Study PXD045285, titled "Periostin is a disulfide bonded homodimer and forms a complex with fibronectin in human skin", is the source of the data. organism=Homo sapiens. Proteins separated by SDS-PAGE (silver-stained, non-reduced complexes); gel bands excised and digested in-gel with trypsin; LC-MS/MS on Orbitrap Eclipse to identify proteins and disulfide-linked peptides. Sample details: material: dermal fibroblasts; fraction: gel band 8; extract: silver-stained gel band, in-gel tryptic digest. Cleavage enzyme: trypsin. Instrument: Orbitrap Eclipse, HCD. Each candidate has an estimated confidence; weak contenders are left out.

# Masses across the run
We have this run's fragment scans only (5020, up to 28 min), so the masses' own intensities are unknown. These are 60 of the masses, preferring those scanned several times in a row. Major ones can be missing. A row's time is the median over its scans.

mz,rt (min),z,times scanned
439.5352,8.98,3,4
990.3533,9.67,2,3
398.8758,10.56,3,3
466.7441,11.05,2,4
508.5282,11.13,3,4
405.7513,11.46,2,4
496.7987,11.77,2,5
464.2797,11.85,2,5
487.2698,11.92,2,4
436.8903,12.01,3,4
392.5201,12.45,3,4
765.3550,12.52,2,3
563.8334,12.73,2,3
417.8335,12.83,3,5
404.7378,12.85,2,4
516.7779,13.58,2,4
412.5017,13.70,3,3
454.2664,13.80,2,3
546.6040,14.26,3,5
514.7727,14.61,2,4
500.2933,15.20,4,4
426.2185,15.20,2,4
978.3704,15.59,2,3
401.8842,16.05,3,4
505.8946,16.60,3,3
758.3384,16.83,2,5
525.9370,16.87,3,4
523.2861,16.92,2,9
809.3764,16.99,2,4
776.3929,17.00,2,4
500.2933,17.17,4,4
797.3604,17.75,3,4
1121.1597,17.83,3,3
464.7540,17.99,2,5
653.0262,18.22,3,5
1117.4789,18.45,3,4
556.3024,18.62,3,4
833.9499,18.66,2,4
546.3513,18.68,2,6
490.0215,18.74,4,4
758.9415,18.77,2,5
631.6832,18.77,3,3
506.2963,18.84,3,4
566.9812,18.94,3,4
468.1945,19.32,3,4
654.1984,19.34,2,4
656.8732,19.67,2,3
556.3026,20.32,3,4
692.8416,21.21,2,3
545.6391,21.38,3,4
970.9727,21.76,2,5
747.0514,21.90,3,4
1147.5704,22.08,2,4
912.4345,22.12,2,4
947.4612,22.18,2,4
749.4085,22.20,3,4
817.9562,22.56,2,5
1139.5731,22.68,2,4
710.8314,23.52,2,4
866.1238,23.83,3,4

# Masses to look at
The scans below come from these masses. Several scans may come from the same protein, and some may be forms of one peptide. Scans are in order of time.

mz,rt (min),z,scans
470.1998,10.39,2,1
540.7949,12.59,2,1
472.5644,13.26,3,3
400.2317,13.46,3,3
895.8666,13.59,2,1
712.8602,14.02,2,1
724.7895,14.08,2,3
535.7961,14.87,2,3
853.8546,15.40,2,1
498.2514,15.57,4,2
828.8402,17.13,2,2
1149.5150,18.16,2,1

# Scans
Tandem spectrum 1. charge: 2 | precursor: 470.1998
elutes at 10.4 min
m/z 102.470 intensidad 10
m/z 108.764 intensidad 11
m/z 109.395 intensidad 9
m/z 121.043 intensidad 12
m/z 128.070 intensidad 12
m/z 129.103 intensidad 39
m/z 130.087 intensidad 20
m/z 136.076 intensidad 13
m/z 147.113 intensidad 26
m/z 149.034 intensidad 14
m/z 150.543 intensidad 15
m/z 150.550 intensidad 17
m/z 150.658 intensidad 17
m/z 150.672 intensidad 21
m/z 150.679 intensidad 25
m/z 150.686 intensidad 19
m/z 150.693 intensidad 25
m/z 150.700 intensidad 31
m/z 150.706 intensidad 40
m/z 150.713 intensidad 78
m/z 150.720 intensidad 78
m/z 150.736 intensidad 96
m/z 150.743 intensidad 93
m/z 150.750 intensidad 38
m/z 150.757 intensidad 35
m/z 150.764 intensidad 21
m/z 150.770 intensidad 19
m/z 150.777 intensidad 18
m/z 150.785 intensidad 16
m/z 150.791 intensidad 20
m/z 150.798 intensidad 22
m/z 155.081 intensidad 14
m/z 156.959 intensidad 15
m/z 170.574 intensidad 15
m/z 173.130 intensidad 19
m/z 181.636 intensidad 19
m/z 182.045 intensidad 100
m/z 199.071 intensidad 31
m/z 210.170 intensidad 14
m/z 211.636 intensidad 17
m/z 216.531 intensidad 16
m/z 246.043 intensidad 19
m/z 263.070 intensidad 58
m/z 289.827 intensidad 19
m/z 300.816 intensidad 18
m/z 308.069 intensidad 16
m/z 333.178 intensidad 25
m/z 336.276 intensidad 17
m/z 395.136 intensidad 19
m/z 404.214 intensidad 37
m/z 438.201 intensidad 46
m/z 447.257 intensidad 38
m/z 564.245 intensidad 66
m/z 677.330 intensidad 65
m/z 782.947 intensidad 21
Assignments:
ion	m/z
y1	147.113
y3	333.178
y4	404.214
y5	564.245
y6	677.330
b2	263.070
y1-18	129.103
y1-17	130.087
b2-64	199.071
prec-64^2	438.201
Proposed sequence: DM(+15.99)IC(+57.02)AGEK [0.99]
From: Mannan-binding lectin serine protease 1 (MASP1, P48740)

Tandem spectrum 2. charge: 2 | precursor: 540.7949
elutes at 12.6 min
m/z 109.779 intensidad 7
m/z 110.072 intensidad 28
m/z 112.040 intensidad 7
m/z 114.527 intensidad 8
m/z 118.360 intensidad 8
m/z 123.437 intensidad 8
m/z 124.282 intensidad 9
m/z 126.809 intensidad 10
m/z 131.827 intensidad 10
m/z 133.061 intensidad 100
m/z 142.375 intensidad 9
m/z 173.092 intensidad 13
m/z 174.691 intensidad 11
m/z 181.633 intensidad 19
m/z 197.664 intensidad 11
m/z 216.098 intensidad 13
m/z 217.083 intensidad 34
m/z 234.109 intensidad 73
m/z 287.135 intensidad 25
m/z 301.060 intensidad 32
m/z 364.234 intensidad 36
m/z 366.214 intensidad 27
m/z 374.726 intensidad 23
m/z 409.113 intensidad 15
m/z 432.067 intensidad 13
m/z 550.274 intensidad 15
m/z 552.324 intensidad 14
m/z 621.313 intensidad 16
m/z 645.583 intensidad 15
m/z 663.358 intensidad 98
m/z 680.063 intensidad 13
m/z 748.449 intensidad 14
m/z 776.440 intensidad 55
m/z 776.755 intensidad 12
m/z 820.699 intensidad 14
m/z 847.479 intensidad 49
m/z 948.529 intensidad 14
Assignments:
ion	m/z
y1	133.061
y2	234.109
b3	364.234
b6	663.358
b7	776.440
b8	847.479
b9	948.529
y2-18	216.098
y2-17	217.083
y3-18	287.135
a7	748.449
int(AT)	173.092
Imm-H	110.072
Proposed sequence: IIHGNQIATN [0.99]
From: Periostin (POSTN, Q15063)

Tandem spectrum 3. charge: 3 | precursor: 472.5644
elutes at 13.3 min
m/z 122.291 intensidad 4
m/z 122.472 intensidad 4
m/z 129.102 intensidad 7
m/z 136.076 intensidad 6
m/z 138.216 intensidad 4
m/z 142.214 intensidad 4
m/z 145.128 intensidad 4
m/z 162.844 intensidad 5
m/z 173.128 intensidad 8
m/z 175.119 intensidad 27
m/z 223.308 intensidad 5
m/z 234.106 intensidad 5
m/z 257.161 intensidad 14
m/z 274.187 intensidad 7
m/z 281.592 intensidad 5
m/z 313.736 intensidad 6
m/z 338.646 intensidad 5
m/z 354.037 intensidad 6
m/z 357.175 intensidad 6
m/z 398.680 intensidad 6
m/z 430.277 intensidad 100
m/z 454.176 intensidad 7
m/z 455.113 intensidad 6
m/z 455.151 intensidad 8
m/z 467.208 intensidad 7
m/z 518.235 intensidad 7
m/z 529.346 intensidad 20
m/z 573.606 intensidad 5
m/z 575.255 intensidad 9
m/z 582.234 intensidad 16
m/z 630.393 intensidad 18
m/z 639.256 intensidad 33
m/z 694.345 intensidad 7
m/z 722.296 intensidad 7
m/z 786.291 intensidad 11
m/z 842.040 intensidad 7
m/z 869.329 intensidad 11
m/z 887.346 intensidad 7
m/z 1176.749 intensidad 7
Assignments:
ion	m/z
y1	175.119
y2	274.187
y4	430.277
y5	529.346
y6	630.393
b3	467.208
b3^2	234.106
b4	582.234
b5	639.256
b6	786.291
b7	887.346
y2-17	257.161
b4-64	518.235
b5-64	575.255
b6-64	722.296
b7-18	869.329
Imm-Y	136.076
Proposed sequence: RYM(+15.99)DGM(+15.99)TVGVVR [0.99]
From: Fibulin-1 (FBLN1, P23142)

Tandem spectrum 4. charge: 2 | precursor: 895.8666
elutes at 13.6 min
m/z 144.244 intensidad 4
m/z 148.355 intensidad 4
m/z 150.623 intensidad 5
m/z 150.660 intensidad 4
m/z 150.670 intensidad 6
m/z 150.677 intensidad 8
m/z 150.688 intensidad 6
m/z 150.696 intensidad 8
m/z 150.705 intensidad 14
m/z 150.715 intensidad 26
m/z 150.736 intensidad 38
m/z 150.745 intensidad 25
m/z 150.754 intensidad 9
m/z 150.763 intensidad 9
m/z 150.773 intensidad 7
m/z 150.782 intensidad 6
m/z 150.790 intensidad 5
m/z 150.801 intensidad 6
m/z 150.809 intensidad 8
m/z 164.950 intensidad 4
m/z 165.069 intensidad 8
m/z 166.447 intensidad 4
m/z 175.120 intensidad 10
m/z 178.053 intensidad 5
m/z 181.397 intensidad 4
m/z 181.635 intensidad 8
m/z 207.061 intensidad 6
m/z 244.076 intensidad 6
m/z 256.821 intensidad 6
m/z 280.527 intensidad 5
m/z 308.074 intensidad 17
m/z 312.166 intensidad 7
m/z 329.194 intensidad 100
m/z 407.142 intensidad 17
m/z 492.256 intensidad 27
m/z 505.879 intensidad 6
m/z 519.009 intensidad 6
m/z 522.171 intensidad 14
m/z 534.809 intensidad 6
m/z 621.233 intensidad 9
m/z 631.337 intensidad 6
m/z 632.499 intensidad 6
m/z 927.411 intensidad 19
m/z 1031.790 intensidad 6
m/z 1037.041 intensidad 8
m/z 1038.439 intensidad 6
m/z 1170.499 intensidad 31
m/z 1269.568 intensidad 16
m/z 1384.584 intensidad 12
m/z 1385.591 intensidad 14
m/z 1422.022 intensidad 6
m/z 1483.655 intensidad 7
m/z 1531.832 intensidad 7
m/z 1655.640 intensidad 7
Assignments:
ion	m/z
y1	175.120
y3	329.194
y4	492.256
y7	927.411
y9	1170.499
y10	1269.568
y11	1384.584
y12	1483.655
b2	308.074
b3	407.142
b4	522.171
b5	621.233
y3-17	312.166
y5-17	631.337
y8-18	1038.439
b2-64	244.076
y11+i	1385.591
Proposed sequence: M(+15.99)C(+57.02)VDVNEC(+47.98)QRYPGR [0.85]
From: Fibulin-1 (FBLN1, P23142)

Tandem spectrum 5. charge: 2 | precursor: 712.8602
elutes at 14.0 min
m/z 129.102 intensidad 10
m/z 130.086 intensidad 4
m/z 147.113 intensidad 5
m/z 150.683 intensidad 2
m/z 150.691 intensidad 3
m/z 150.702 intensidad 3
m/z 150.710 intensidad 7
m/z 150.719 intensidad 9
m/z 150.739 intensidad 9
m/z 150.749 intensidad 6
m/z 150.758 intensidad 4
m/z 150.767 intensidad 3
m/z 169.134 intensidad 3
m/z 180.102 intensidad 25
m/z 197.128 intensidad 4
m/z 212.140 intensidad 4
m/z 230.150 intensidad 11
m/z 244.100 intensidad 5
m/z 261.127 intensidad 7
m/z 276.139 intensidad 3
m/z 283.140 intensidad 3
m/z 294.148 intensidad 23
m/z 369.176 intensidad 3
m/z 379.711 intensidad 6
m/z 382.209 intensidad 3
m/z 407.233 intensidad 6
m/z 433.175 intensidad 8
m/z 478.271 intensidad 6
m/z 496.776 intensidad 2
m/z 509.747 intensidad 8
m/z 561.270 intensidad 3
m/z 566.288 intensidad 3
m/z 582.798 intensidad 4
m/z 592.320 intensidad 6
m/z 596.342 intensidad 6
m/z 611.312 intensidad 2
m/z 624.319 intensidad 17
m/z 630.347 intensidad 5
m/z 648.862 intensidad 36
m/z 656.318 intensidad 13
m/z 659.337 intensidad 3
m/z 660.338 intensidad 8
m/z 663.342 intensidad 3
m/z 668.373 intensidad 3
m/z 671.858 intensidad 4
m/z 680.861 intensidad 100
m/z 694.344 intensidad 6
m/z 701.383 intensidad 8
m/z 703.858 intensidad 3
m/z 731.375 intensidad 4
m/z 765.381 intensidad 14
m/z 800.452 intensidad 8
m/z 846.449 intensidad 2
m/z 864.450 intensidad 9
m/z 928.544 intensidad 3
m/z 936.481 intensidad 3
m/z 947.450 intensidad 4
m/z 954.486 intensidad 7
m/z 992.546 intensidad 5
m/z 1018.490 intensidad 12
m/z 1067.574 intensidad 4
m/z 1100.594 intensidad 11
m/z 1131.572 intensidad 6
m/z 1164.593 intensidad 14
Assignments:
ion	m/z
y1	147.113
y2	294.148
y3	407.233
y4	478.271
y6	694.344
y7	765.381
y8	864.450
y9	992.546
y9^2	496.776
y11	1164.593
y11^2	582.798
y12^2	656.318
b2	261.127
b4	433.175
b5	561.270
b6	660.338
b7	731.375
b9	947.450
b10	1018.490
b10^2	509.747
b11	1131.572
b11^2	566.288
y1-18	129.102
y1-17	130.086
y2-64	230.150
y2-18	276.139
y6-64	630.347
y7-64	701.383
y8-64	800.452
y9-64	928.544
y11-64	1100.594
y12-64^2	624.319
b2-64	197.128
b4-64	369.176
b6-64	596.342
b10-64	954.486
b11-64	1067.574
prec-64^2	680.861
prec-18^2	703.858
Proposed sequence: IM(+15.99)GDKVASEALM(+15.99)K [0.99]
From: Periostin (POSTN, Q15063)

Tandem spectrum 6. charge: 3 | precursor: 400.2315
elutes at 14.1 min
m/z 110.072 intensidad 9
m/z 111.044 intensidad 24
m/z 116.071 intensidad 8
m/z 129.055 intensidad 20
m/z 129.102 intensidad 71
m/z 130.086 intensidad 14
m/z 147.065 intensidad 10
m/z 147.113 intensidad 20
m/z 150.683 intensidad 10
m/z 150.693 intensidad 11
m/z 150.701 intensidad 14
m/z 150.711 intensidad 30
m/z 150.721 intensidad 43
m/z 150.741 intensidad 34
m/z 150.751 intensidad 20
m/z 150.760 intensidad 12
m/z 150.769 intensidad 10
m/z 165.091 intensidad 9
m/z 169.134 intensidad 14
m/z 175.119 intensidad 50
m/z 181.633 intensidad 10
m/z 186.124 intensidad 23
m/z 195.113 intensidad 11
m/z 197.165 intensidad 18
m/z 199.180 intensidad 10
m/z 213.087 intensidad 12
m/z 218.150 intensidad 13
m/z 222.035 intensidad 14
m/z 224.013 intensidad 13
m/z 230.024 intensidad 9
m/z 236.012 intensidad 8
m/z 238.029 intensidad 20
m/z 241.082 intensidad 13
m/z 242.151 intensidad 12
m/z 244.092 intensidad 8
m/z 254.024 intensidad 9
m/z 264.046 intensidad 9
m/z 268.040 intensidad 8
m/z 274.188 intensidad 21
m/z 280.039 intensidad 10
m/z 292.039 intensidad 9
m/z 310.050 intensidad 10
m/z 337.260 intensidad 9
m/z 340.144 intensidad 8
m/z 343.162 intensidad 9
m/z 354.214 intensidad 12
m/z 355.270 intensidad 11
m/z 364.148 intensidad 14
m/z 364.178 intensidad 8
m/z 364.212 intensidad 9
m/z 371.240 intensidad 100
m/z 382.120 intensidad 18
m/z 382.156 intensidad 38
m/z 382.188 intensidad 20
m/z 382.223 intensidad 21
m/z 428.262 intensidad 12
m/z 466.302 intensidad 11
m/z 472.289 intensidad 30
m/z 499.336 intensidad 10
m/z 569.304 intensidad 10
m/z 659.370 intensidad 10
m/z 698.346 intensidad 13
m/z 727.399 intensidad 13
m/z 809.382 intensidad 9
Assignments:
ion	m/z
y1	175.119
y2	274.188
y3	371.240
y3^2	186.124
y4	472.289
b3	355.270
b6	727.399
y3-17	354.214
y5-18	569.304
y6-18	698.346
b3-18	337.260
b3-18^2	169.134
b4-17	466.302
Proposed sequence: KLLQEDTPVR [0.99]
From: a variant or close relative of Periostin (POSTN, Q15063)

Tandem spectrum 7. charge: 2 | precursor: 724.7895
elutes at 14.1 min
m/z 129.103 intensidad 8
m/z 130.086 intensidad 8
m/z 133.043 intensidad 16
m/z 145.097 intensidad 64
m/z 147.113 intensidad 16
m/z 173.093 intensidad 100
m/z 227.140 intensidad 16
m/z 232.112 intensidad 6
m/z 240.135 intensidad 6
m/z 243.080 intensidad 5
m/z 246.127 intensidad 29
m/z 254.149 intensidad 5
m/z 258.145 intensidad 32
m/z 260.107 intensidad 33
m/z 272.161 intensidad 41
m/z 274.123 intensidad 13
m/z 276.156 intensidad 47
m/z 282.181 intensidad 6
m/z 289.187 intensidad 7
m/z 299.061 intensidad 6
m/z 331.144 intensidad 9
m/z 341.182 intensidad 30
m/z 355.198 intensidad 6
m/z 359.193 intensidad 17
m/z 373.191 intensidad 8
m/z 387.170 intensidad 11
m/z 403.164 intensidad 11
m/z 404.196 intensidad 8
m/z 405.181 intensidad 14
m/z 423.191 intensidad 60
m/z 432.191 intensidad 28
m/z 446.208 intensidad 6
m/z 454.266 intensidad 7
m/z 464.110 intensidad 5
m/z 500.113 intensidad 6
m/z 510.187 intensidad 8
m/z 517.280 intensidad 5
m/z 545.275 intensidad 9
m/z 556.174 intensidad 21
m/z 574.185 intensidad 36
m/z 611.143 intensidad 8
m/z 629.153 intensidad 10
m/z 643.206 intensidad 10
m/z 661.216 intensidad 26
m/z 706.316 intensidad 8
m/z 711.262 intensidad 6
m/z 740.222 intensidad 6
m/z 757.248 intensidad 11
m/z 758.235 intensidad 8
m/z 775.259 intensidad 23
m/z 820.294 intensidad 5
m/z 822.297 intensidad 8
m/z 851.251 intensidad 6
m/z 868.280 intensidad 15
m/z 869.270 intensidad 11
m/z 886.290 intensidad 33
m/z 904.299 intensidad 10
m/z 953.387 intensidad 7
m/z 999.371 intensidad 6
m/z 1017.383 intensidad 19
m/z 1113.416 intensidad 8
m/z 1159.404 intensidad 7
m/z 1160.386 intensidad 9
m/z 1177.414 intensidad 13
Assignments:
ion	m/z
y1	147.113
y2	276.156
y3	423.191
y4	574.185
y5	661.216
y6	775.259
y7	904.299
y8	1017.383
y9	1177.414
b2	173.093
b3	272.161
b4	432.191
b5	545.275
y1-18	129.103
y1-17	130.086
y2-18	258.145
y3-64	359.193
y3-18	405.181
y4-64	510.187
y4-18	556.174
y5-18	643.206
y6-64	711.262
y6-18	757.248
y6-17	758.235
y7-18	886.290
y8-64	953.387
y8-18	999.371
y9-64	1113.416
y9-18	1159.404
y9-17	1160.386
b3-18	254.149
a2	145.097
a4	404.196
a5	517.280
int(VC(+57.02)-28)	232.112
int(C(+57.02)I-28)	246.127
int(VC(+57.02))	260.107
int(C(+57.02)I)	274.123
int(AVC(+57.02))	331.144
int(VC(+57.02)I)	373.191
int(C(+57.02)IE)	403.164
int(NSC(+47.98)M(+15.99))	500.113
Imm-C(cam)	133.043
Proposed sequence: TAVC(+57.02)IENSC(+47.98)M(+15.99)EK [0.90]
From: Periostin (POSTN, Q15063)

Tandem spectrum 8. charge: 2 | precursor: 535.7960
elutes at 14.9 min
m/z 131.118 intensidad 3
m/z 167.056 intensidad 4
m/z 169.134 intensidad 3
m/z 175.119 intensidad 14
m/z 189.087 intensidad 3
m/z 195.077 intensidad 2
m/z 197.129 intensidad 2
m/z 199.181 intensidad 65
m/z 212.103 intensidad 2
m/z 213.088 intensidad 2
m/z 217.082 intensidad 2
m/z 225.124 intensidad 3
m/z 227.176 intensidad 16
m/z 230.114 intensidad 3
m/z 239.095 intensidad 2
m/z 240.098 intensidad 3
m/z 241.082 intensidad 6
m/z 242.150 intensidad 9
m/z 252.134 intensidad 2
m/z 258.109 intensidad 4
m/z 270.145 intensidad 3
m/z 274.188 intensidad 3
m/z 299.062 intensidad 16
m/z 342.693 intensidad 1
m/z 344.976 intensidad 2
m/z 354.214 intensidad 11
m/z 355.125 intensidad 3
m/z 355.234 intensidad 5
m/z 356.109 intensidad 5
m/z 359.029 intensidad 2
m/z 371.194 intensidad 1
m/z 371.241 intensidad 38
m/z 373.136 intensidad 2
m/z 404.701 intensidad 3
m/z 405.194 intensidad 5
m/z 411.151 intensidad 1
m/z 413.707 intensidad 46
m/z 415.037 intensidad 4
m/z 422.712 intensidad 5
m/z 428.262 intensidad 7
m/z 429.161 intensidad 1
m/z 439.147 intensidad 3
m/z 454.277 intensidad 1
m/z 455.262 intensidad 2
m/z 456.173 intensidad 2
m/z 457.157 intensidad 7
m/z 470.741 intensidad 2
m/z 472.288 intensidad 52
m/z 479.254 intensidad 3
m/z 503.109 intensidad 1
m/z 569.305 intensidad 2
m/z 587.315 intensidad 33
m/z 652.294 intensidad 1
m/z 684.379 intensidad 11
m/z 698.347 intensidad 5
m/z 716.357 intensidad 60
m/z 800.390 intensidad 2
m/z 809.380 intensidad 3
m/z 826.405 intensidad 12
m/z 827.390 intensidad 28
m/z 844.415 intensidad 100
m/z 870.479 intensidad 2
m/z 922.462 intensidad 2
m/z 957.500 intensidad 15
Against scan 6, the neutral mass is about 128.10 Da lighter. Recurring here: that scan's y1, y2, y3 and y4. Shifted by that mass: scan 6's b3 to 227.176 (b2 here).
Assignments:
ion	m/z
y1	175.119
y2	274.188
y3	371.241
y4	472.288
y5	587.315
y6	716.357
y7	844.415
y7^2	422.712
y8	957.500
y8^2	479.254
b2	227.176
b3	355.234
y3-17	354.214
y4-18	454.277
y4-17	455.262
y5-18	569.305
y6-18	698.347
y7-18	826.405
y7-17	827.390
y7-18^2	413.707
y8-17^2	470.741
a2	199.181
int(PV-28)	169.134
int(DT-28)	189.087
int(PV)	197.129
int(DT)	217.082
int(QE-28)	230.114
int(QE-18)	240.098
int(LQ)	242.150
int(QE)	258.109
int(QED-18)	355.125
int(LQE)	371.194
int(QED)	373.136
Proposed sequence: LLQEDTPVR [0.99]
From: a variant or close relative of Periostin (POSTN, Q15063)

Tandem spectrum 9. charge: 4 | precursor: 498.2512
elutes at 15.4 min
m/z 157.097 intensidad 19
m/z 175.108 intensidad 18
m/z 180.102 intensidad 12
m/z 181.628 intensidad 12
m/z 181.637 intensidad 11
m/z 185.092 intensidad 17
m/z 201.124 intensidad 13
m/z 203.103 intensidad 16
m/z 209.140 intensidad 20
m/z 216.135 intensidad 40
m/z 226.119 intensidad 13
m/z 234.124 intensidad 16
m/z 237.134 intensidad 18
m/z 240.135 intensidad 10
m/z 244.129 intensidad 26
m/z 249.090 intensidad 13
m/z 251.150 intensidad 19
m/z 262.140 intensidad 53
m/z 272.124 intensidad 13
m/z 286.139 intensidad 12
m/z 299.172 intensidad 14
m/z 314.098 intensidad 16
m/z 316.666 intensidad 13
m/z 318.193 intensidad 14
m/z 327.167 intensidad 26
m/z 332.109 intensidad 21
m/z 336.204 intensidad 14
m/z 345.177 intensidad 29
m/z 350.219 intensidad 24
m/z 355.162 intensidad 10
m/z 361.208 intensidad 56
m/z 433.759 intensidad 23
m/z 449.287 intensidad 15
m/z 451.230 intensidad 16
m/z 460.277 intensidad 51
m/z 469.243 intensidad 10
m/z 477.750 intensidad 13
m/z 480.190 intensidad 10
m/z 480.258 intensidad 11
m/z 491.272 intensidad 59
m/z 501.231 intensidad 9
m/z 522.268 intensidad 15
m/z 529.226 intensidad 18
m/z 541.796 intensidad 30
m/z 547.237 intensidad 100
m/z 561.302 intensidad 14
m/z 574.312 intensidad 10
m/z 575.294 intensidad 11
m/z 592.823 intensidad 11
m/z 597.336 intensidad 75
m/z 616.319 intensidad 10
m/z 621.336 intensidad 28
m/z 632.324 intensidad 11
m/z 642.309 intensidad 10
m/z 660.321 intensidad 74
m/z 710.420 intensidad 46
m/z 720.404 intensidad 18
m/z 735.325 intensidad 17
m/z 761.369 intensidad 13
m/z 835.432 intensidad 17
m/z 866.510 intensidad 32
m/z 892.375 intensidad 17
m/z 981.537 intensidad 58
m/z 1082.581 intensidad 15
Assignments:
ion	m/z
y2	262.140
y3	361.208
y4	460.277
y5	597.336
y5^2	299.172
y6	710.420
y8	866.510
y8^2	433.759
y9	981.537
y9^2	491.272
y10	1082.581
y10^2	541.796
b2	216.135
b3	345.177
b5	547.237
b6	660.321
y2-18	244.129
b3-18	327.167
b5-18	529.226
b6-18	642.309
a6	632.324
int(GV)	157.097
int(TT-28)	175.108
int(TT-18)	185.092
int(TT)	203.103
int(HV-28)	209.140
int(HV)	237.134
int(M(+15.99)T)	249.090
int(IH)	251.150
int(N(+0.98)GV)	272.124
int(ESD-18)	314.098
int(ESD)	332.109
int(HVV)	336.204
int(VIH)	350.219
int(VIHV)	449.287
int(HVVD)	451.230
Proposed sequence: SKESDIM(+15.99)TTN(+0.98)GVIHVVDK [0.99]
From: Periostin (POSTN, Q15063)

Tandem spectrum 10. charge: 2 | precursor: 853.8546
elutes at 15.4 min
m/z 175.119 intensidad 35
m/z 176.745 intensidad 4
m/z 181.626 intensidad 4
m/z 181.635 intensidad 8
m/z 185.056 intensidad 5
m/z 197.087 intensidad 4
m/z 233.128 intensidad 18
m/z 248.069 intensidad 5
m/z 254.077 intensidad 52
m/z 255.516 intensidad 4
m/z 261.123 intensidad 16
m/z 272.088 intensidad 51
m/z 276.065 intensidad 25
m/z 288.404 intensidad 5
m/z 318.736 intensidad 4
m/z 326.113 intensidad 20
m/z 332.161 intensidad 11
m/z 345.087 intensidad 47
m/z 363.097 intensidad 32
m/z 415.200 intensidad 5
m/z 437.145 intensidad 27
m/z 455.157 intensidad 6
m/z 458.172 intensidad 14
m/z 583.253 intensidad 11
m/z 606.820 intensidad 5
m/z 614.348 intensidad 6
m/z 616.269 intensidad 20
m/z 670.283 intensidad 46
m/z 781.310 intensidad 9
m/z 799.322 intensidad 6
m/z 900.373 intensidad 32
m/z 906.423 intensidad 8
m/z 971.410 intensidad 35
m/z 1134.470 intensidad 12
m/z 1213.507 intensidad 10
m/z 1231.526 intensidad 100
Assignments:
ion	m/z
y1	175.119
y2	326.113
y3	455.157
y4	583.253
y5	670.283
y6	799.322
y7	900.373
y8	971.410
y9	1134.470
y10	1231.526
y10^2	616.269
b2	276.065
b3	363.097
y3-18	437.145
y6-18	781.310
y10-18	1213.507
b3-18	345.087
b4-18	458.172
a2	248.069
int(PY-28)	233.128
int(PY)	261.123
int(PYA)	332.161
Proposed sequence: DC(+57.02)SLPYATESKEC(+47.98)R [0.90]
From: Fibulin-1 (FBLN1, P23142)

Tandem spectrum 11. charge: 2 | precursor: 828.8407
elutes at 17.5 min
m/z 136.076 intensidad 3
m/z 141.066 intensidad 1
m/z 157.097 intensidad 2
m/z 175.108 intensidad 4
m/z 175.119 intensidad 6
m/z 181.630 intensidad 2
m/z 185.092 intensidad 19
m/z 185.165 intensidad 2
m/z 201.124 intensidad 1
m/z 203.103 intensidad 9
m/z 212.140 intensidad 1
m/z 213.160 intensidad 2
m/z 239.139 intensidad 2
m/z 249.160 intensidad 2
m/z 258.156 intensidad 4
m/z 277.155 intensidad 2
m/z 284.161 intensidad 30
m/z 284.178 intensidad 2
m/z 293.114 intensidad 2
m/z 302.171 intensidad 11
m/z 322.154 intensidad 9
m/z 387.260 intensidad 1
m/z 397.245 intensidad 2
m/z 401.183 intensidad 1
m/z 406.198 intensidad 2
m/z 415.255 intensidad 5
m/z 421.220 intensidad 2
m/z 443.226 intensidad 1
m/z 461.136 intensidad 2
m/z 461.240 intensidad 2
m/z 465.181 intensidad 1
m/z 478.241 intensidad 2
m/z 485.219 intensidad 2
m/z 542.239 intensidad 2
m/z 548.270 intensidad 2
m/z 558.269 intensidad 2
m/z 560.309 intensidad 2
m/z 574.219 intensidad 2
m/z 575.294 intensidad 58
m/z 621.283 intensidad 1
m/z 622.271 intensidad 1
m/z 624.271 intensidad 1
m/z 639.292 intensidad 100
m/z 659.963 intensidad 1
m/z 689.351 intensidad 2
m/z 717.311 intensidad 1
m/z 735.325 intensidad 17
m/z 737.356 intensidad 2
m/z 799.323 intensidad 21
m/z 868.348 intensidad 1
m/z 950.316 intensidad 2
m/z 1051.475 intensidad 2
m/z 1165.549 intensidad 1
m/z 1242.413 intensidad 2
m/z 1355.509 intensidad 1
Assignments:
ion	m/z
y1	175.119
y2	322.154
y3	485.219
y4	542.239
y5	639.292
y6	799.323
y7	950.316
y9	1242.413
y10	1355.509
b2	203.103
b3	302.171
b4	415.255
y2-64	258.156
y3-64	421.220
y4-64	478.241
y5-64	575.294
y5-17	622.271
y6-64	735.325
b2-18	185.092
b3-18	284.161
b4-18	397.245
b5-18	560.309
b6-18	689.351
a2	175.108
a4	387.260
int(VL-28)	185.165
int(TV)	201.124
int(VL)	213.160
int(LY-28)	249.160
int(LY)	277.155
int(YE)	293.114
int(LYE)	406.198
int(PGYM(+15.99))	465.181
Imm-Y	136.076
Proposed sequence: TTVLYEC(+47.98)C(+57.02)PGYM(+15.99)R [0.90]
From: Periostin (POSTN, Q15063)

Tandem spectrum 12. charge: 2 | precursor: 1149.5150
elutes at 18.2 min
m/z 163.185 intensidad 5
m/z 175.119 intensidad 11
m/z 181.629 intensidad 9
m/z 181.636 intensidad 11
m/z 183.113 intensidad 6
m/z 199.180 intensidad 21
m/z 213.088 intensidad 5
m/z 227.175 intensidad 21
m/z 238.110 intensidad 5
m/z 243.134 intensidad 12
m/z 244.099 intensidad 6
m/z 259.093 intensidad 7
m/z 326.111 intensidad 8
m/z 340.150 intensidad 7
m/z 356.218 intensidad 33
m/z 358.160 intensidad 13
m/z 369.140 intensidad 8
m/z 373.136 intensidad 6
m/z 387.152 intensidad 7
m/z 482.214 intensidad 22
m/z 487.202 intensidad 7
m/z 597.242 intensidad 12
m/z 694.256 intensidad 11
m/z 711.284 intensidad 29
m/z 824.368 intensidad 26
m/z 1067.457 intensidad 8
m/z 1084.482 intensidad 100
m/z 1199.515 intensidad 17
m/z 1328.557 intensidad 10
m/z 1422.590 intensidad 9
Assignments:
ion	m/z
y1	175.119
y2	326.111
y3	482.214
y4	597.242
y5	711.284
y6	824.368
y8	1084.482
y9	1199.515
y10	1328.557
b2	227.175
b3	356.218
y5-17	694.256
y8-17	1067.457
a2	199.180
int(DP)	213.088
int(IE)	243.134
int(EE)	259.093
int(EVE-18)	340.150
int(EVE)	358.160
int(EEQ-18)	369.140
int(QED)	373.136
int(EEQ)	387.152
int(EVEE)	487.202
Proposed sequence: IIEVEEEQEDPYLNDRC(+47.98)R [0.90]
From: Fibulin-1 (FBLN1, P23142)

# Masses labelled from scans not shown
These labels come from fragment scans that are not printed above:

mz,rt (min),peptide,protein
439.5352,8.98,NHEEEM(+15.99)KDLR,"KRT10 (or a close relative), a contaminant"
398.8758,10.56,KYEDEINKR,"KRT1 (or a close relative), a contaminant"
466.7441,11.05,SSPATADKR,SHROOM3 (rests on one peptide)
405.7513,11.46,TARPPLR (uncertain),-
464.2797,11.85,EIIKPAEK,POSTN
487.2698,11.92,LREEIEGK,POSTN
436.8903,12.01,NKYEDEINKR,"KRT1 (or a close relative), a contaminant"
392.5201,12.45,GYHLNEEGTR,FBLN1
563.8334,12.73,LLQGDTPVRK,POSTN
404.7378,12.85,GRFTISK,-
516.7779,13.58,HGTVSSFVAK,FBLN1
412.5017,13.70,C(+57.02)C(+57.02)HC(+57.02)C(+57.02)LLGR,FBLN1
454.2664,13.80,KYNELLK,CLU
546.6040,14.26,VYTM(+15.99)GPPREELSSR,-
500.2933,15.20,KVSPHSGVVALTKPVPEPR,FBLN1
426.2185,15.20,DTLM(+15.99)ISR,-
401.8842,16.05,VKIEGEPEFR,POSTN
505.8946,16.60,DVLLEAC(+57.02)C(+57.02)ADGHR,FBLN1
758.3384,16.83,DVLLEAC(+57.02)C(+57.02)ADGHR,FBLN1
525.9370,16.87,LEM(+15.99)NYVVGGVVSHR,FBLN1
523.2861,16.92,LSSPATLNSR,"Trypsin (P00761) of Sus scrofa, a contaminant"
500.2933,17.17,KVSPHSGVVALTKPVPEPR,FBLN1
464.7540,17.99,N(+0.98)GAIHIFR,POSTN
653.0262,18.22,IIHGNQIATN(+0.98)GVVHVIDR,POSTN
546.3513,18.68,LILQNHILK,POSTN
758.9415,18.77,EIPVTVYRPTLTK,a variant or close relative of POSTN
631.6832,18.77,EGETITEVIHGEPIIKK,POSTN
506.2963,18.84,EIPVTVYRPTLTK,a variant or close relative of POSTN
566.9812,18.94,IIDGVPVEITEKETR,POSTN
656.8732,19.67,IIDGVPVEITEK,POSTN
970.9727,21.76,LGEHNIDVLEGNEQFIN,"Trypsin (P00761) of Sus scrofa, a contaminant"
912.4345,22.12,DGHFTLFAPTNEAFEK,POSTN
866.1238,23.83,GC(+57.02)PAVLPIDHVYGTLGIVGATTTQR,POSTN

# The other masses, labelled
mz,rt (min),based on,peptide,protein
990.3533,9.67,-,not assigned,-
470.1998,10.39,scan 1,DM(+15.99)IC(+57.02)AGEK,MASP1
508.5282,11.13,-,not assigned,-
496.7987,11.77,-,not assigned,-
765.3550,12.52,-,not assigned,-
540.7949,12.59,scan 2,IIHGNQIATN,POSTN
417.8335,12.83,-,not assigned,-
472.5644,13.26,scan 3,RYM(+15.99)DGM(+15.99)TVGVVR,FBLN1
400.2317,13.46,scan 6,KLLQEDTPVR,a variant or close relative of POSTN
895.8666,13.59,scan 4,M(+15.99)C(+57.02)VDVNEC(+47.98)QRYPGR,FBLN1
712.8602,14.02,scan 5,IM(+15.99)GDKVASEALM(+15.99)K,POSTN
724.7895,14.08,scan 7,TAVC(+57.02)IENSC(+47.98)M(+15.99)EK,POSTN
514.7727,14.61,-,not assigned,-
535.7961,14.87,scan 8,LLQEDTPVR,a variant or close relative of POSTN
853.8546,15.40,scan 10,DC(+57.02)SLPYATESKEC(+47.98)R,FBLN1
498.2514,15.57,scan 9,SKESDIM(+15.99)TTN(+0.98)GVIHVVDK,POSTN
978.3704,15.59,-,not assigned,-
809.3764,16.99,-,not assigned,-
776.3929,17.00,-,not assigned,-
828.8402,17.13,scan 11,TTVLYEC(+47.98)C(+57.02)PGYM(+15.99)R,POSTN
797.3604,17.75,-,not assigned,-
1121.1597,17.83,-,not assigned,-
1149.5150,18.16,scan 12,IIEVEEEQEDPYLNDRC(+47.98)R,FBLN1
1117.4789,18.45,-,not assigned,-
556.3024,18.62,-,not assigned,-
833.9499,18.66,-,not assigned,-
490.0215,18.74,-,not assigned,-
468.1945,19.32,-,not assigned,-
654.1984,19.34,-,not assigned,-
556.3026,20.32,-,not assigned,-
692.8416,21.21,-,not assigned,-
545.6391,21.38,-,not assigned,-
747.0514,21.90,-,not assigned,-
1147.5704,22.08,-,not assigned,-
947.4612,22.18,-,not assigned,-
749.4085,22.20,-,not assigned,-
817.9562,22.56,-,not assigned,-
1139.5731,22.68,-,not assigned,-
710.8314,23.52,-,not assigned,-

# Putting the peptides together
- Scans 2, 5, 6, 7, 8, 9 and 11: 7 peptides of Periostin (POSTN, Q15063) or of its close relatives.
- Scans 3, 4, 10 and 12: 4 peptides of Fibulin-1 (FBLN1, P23142). These scans cover residues 49-62, 164-181, 396-409 and 650-661 of its 703 residues.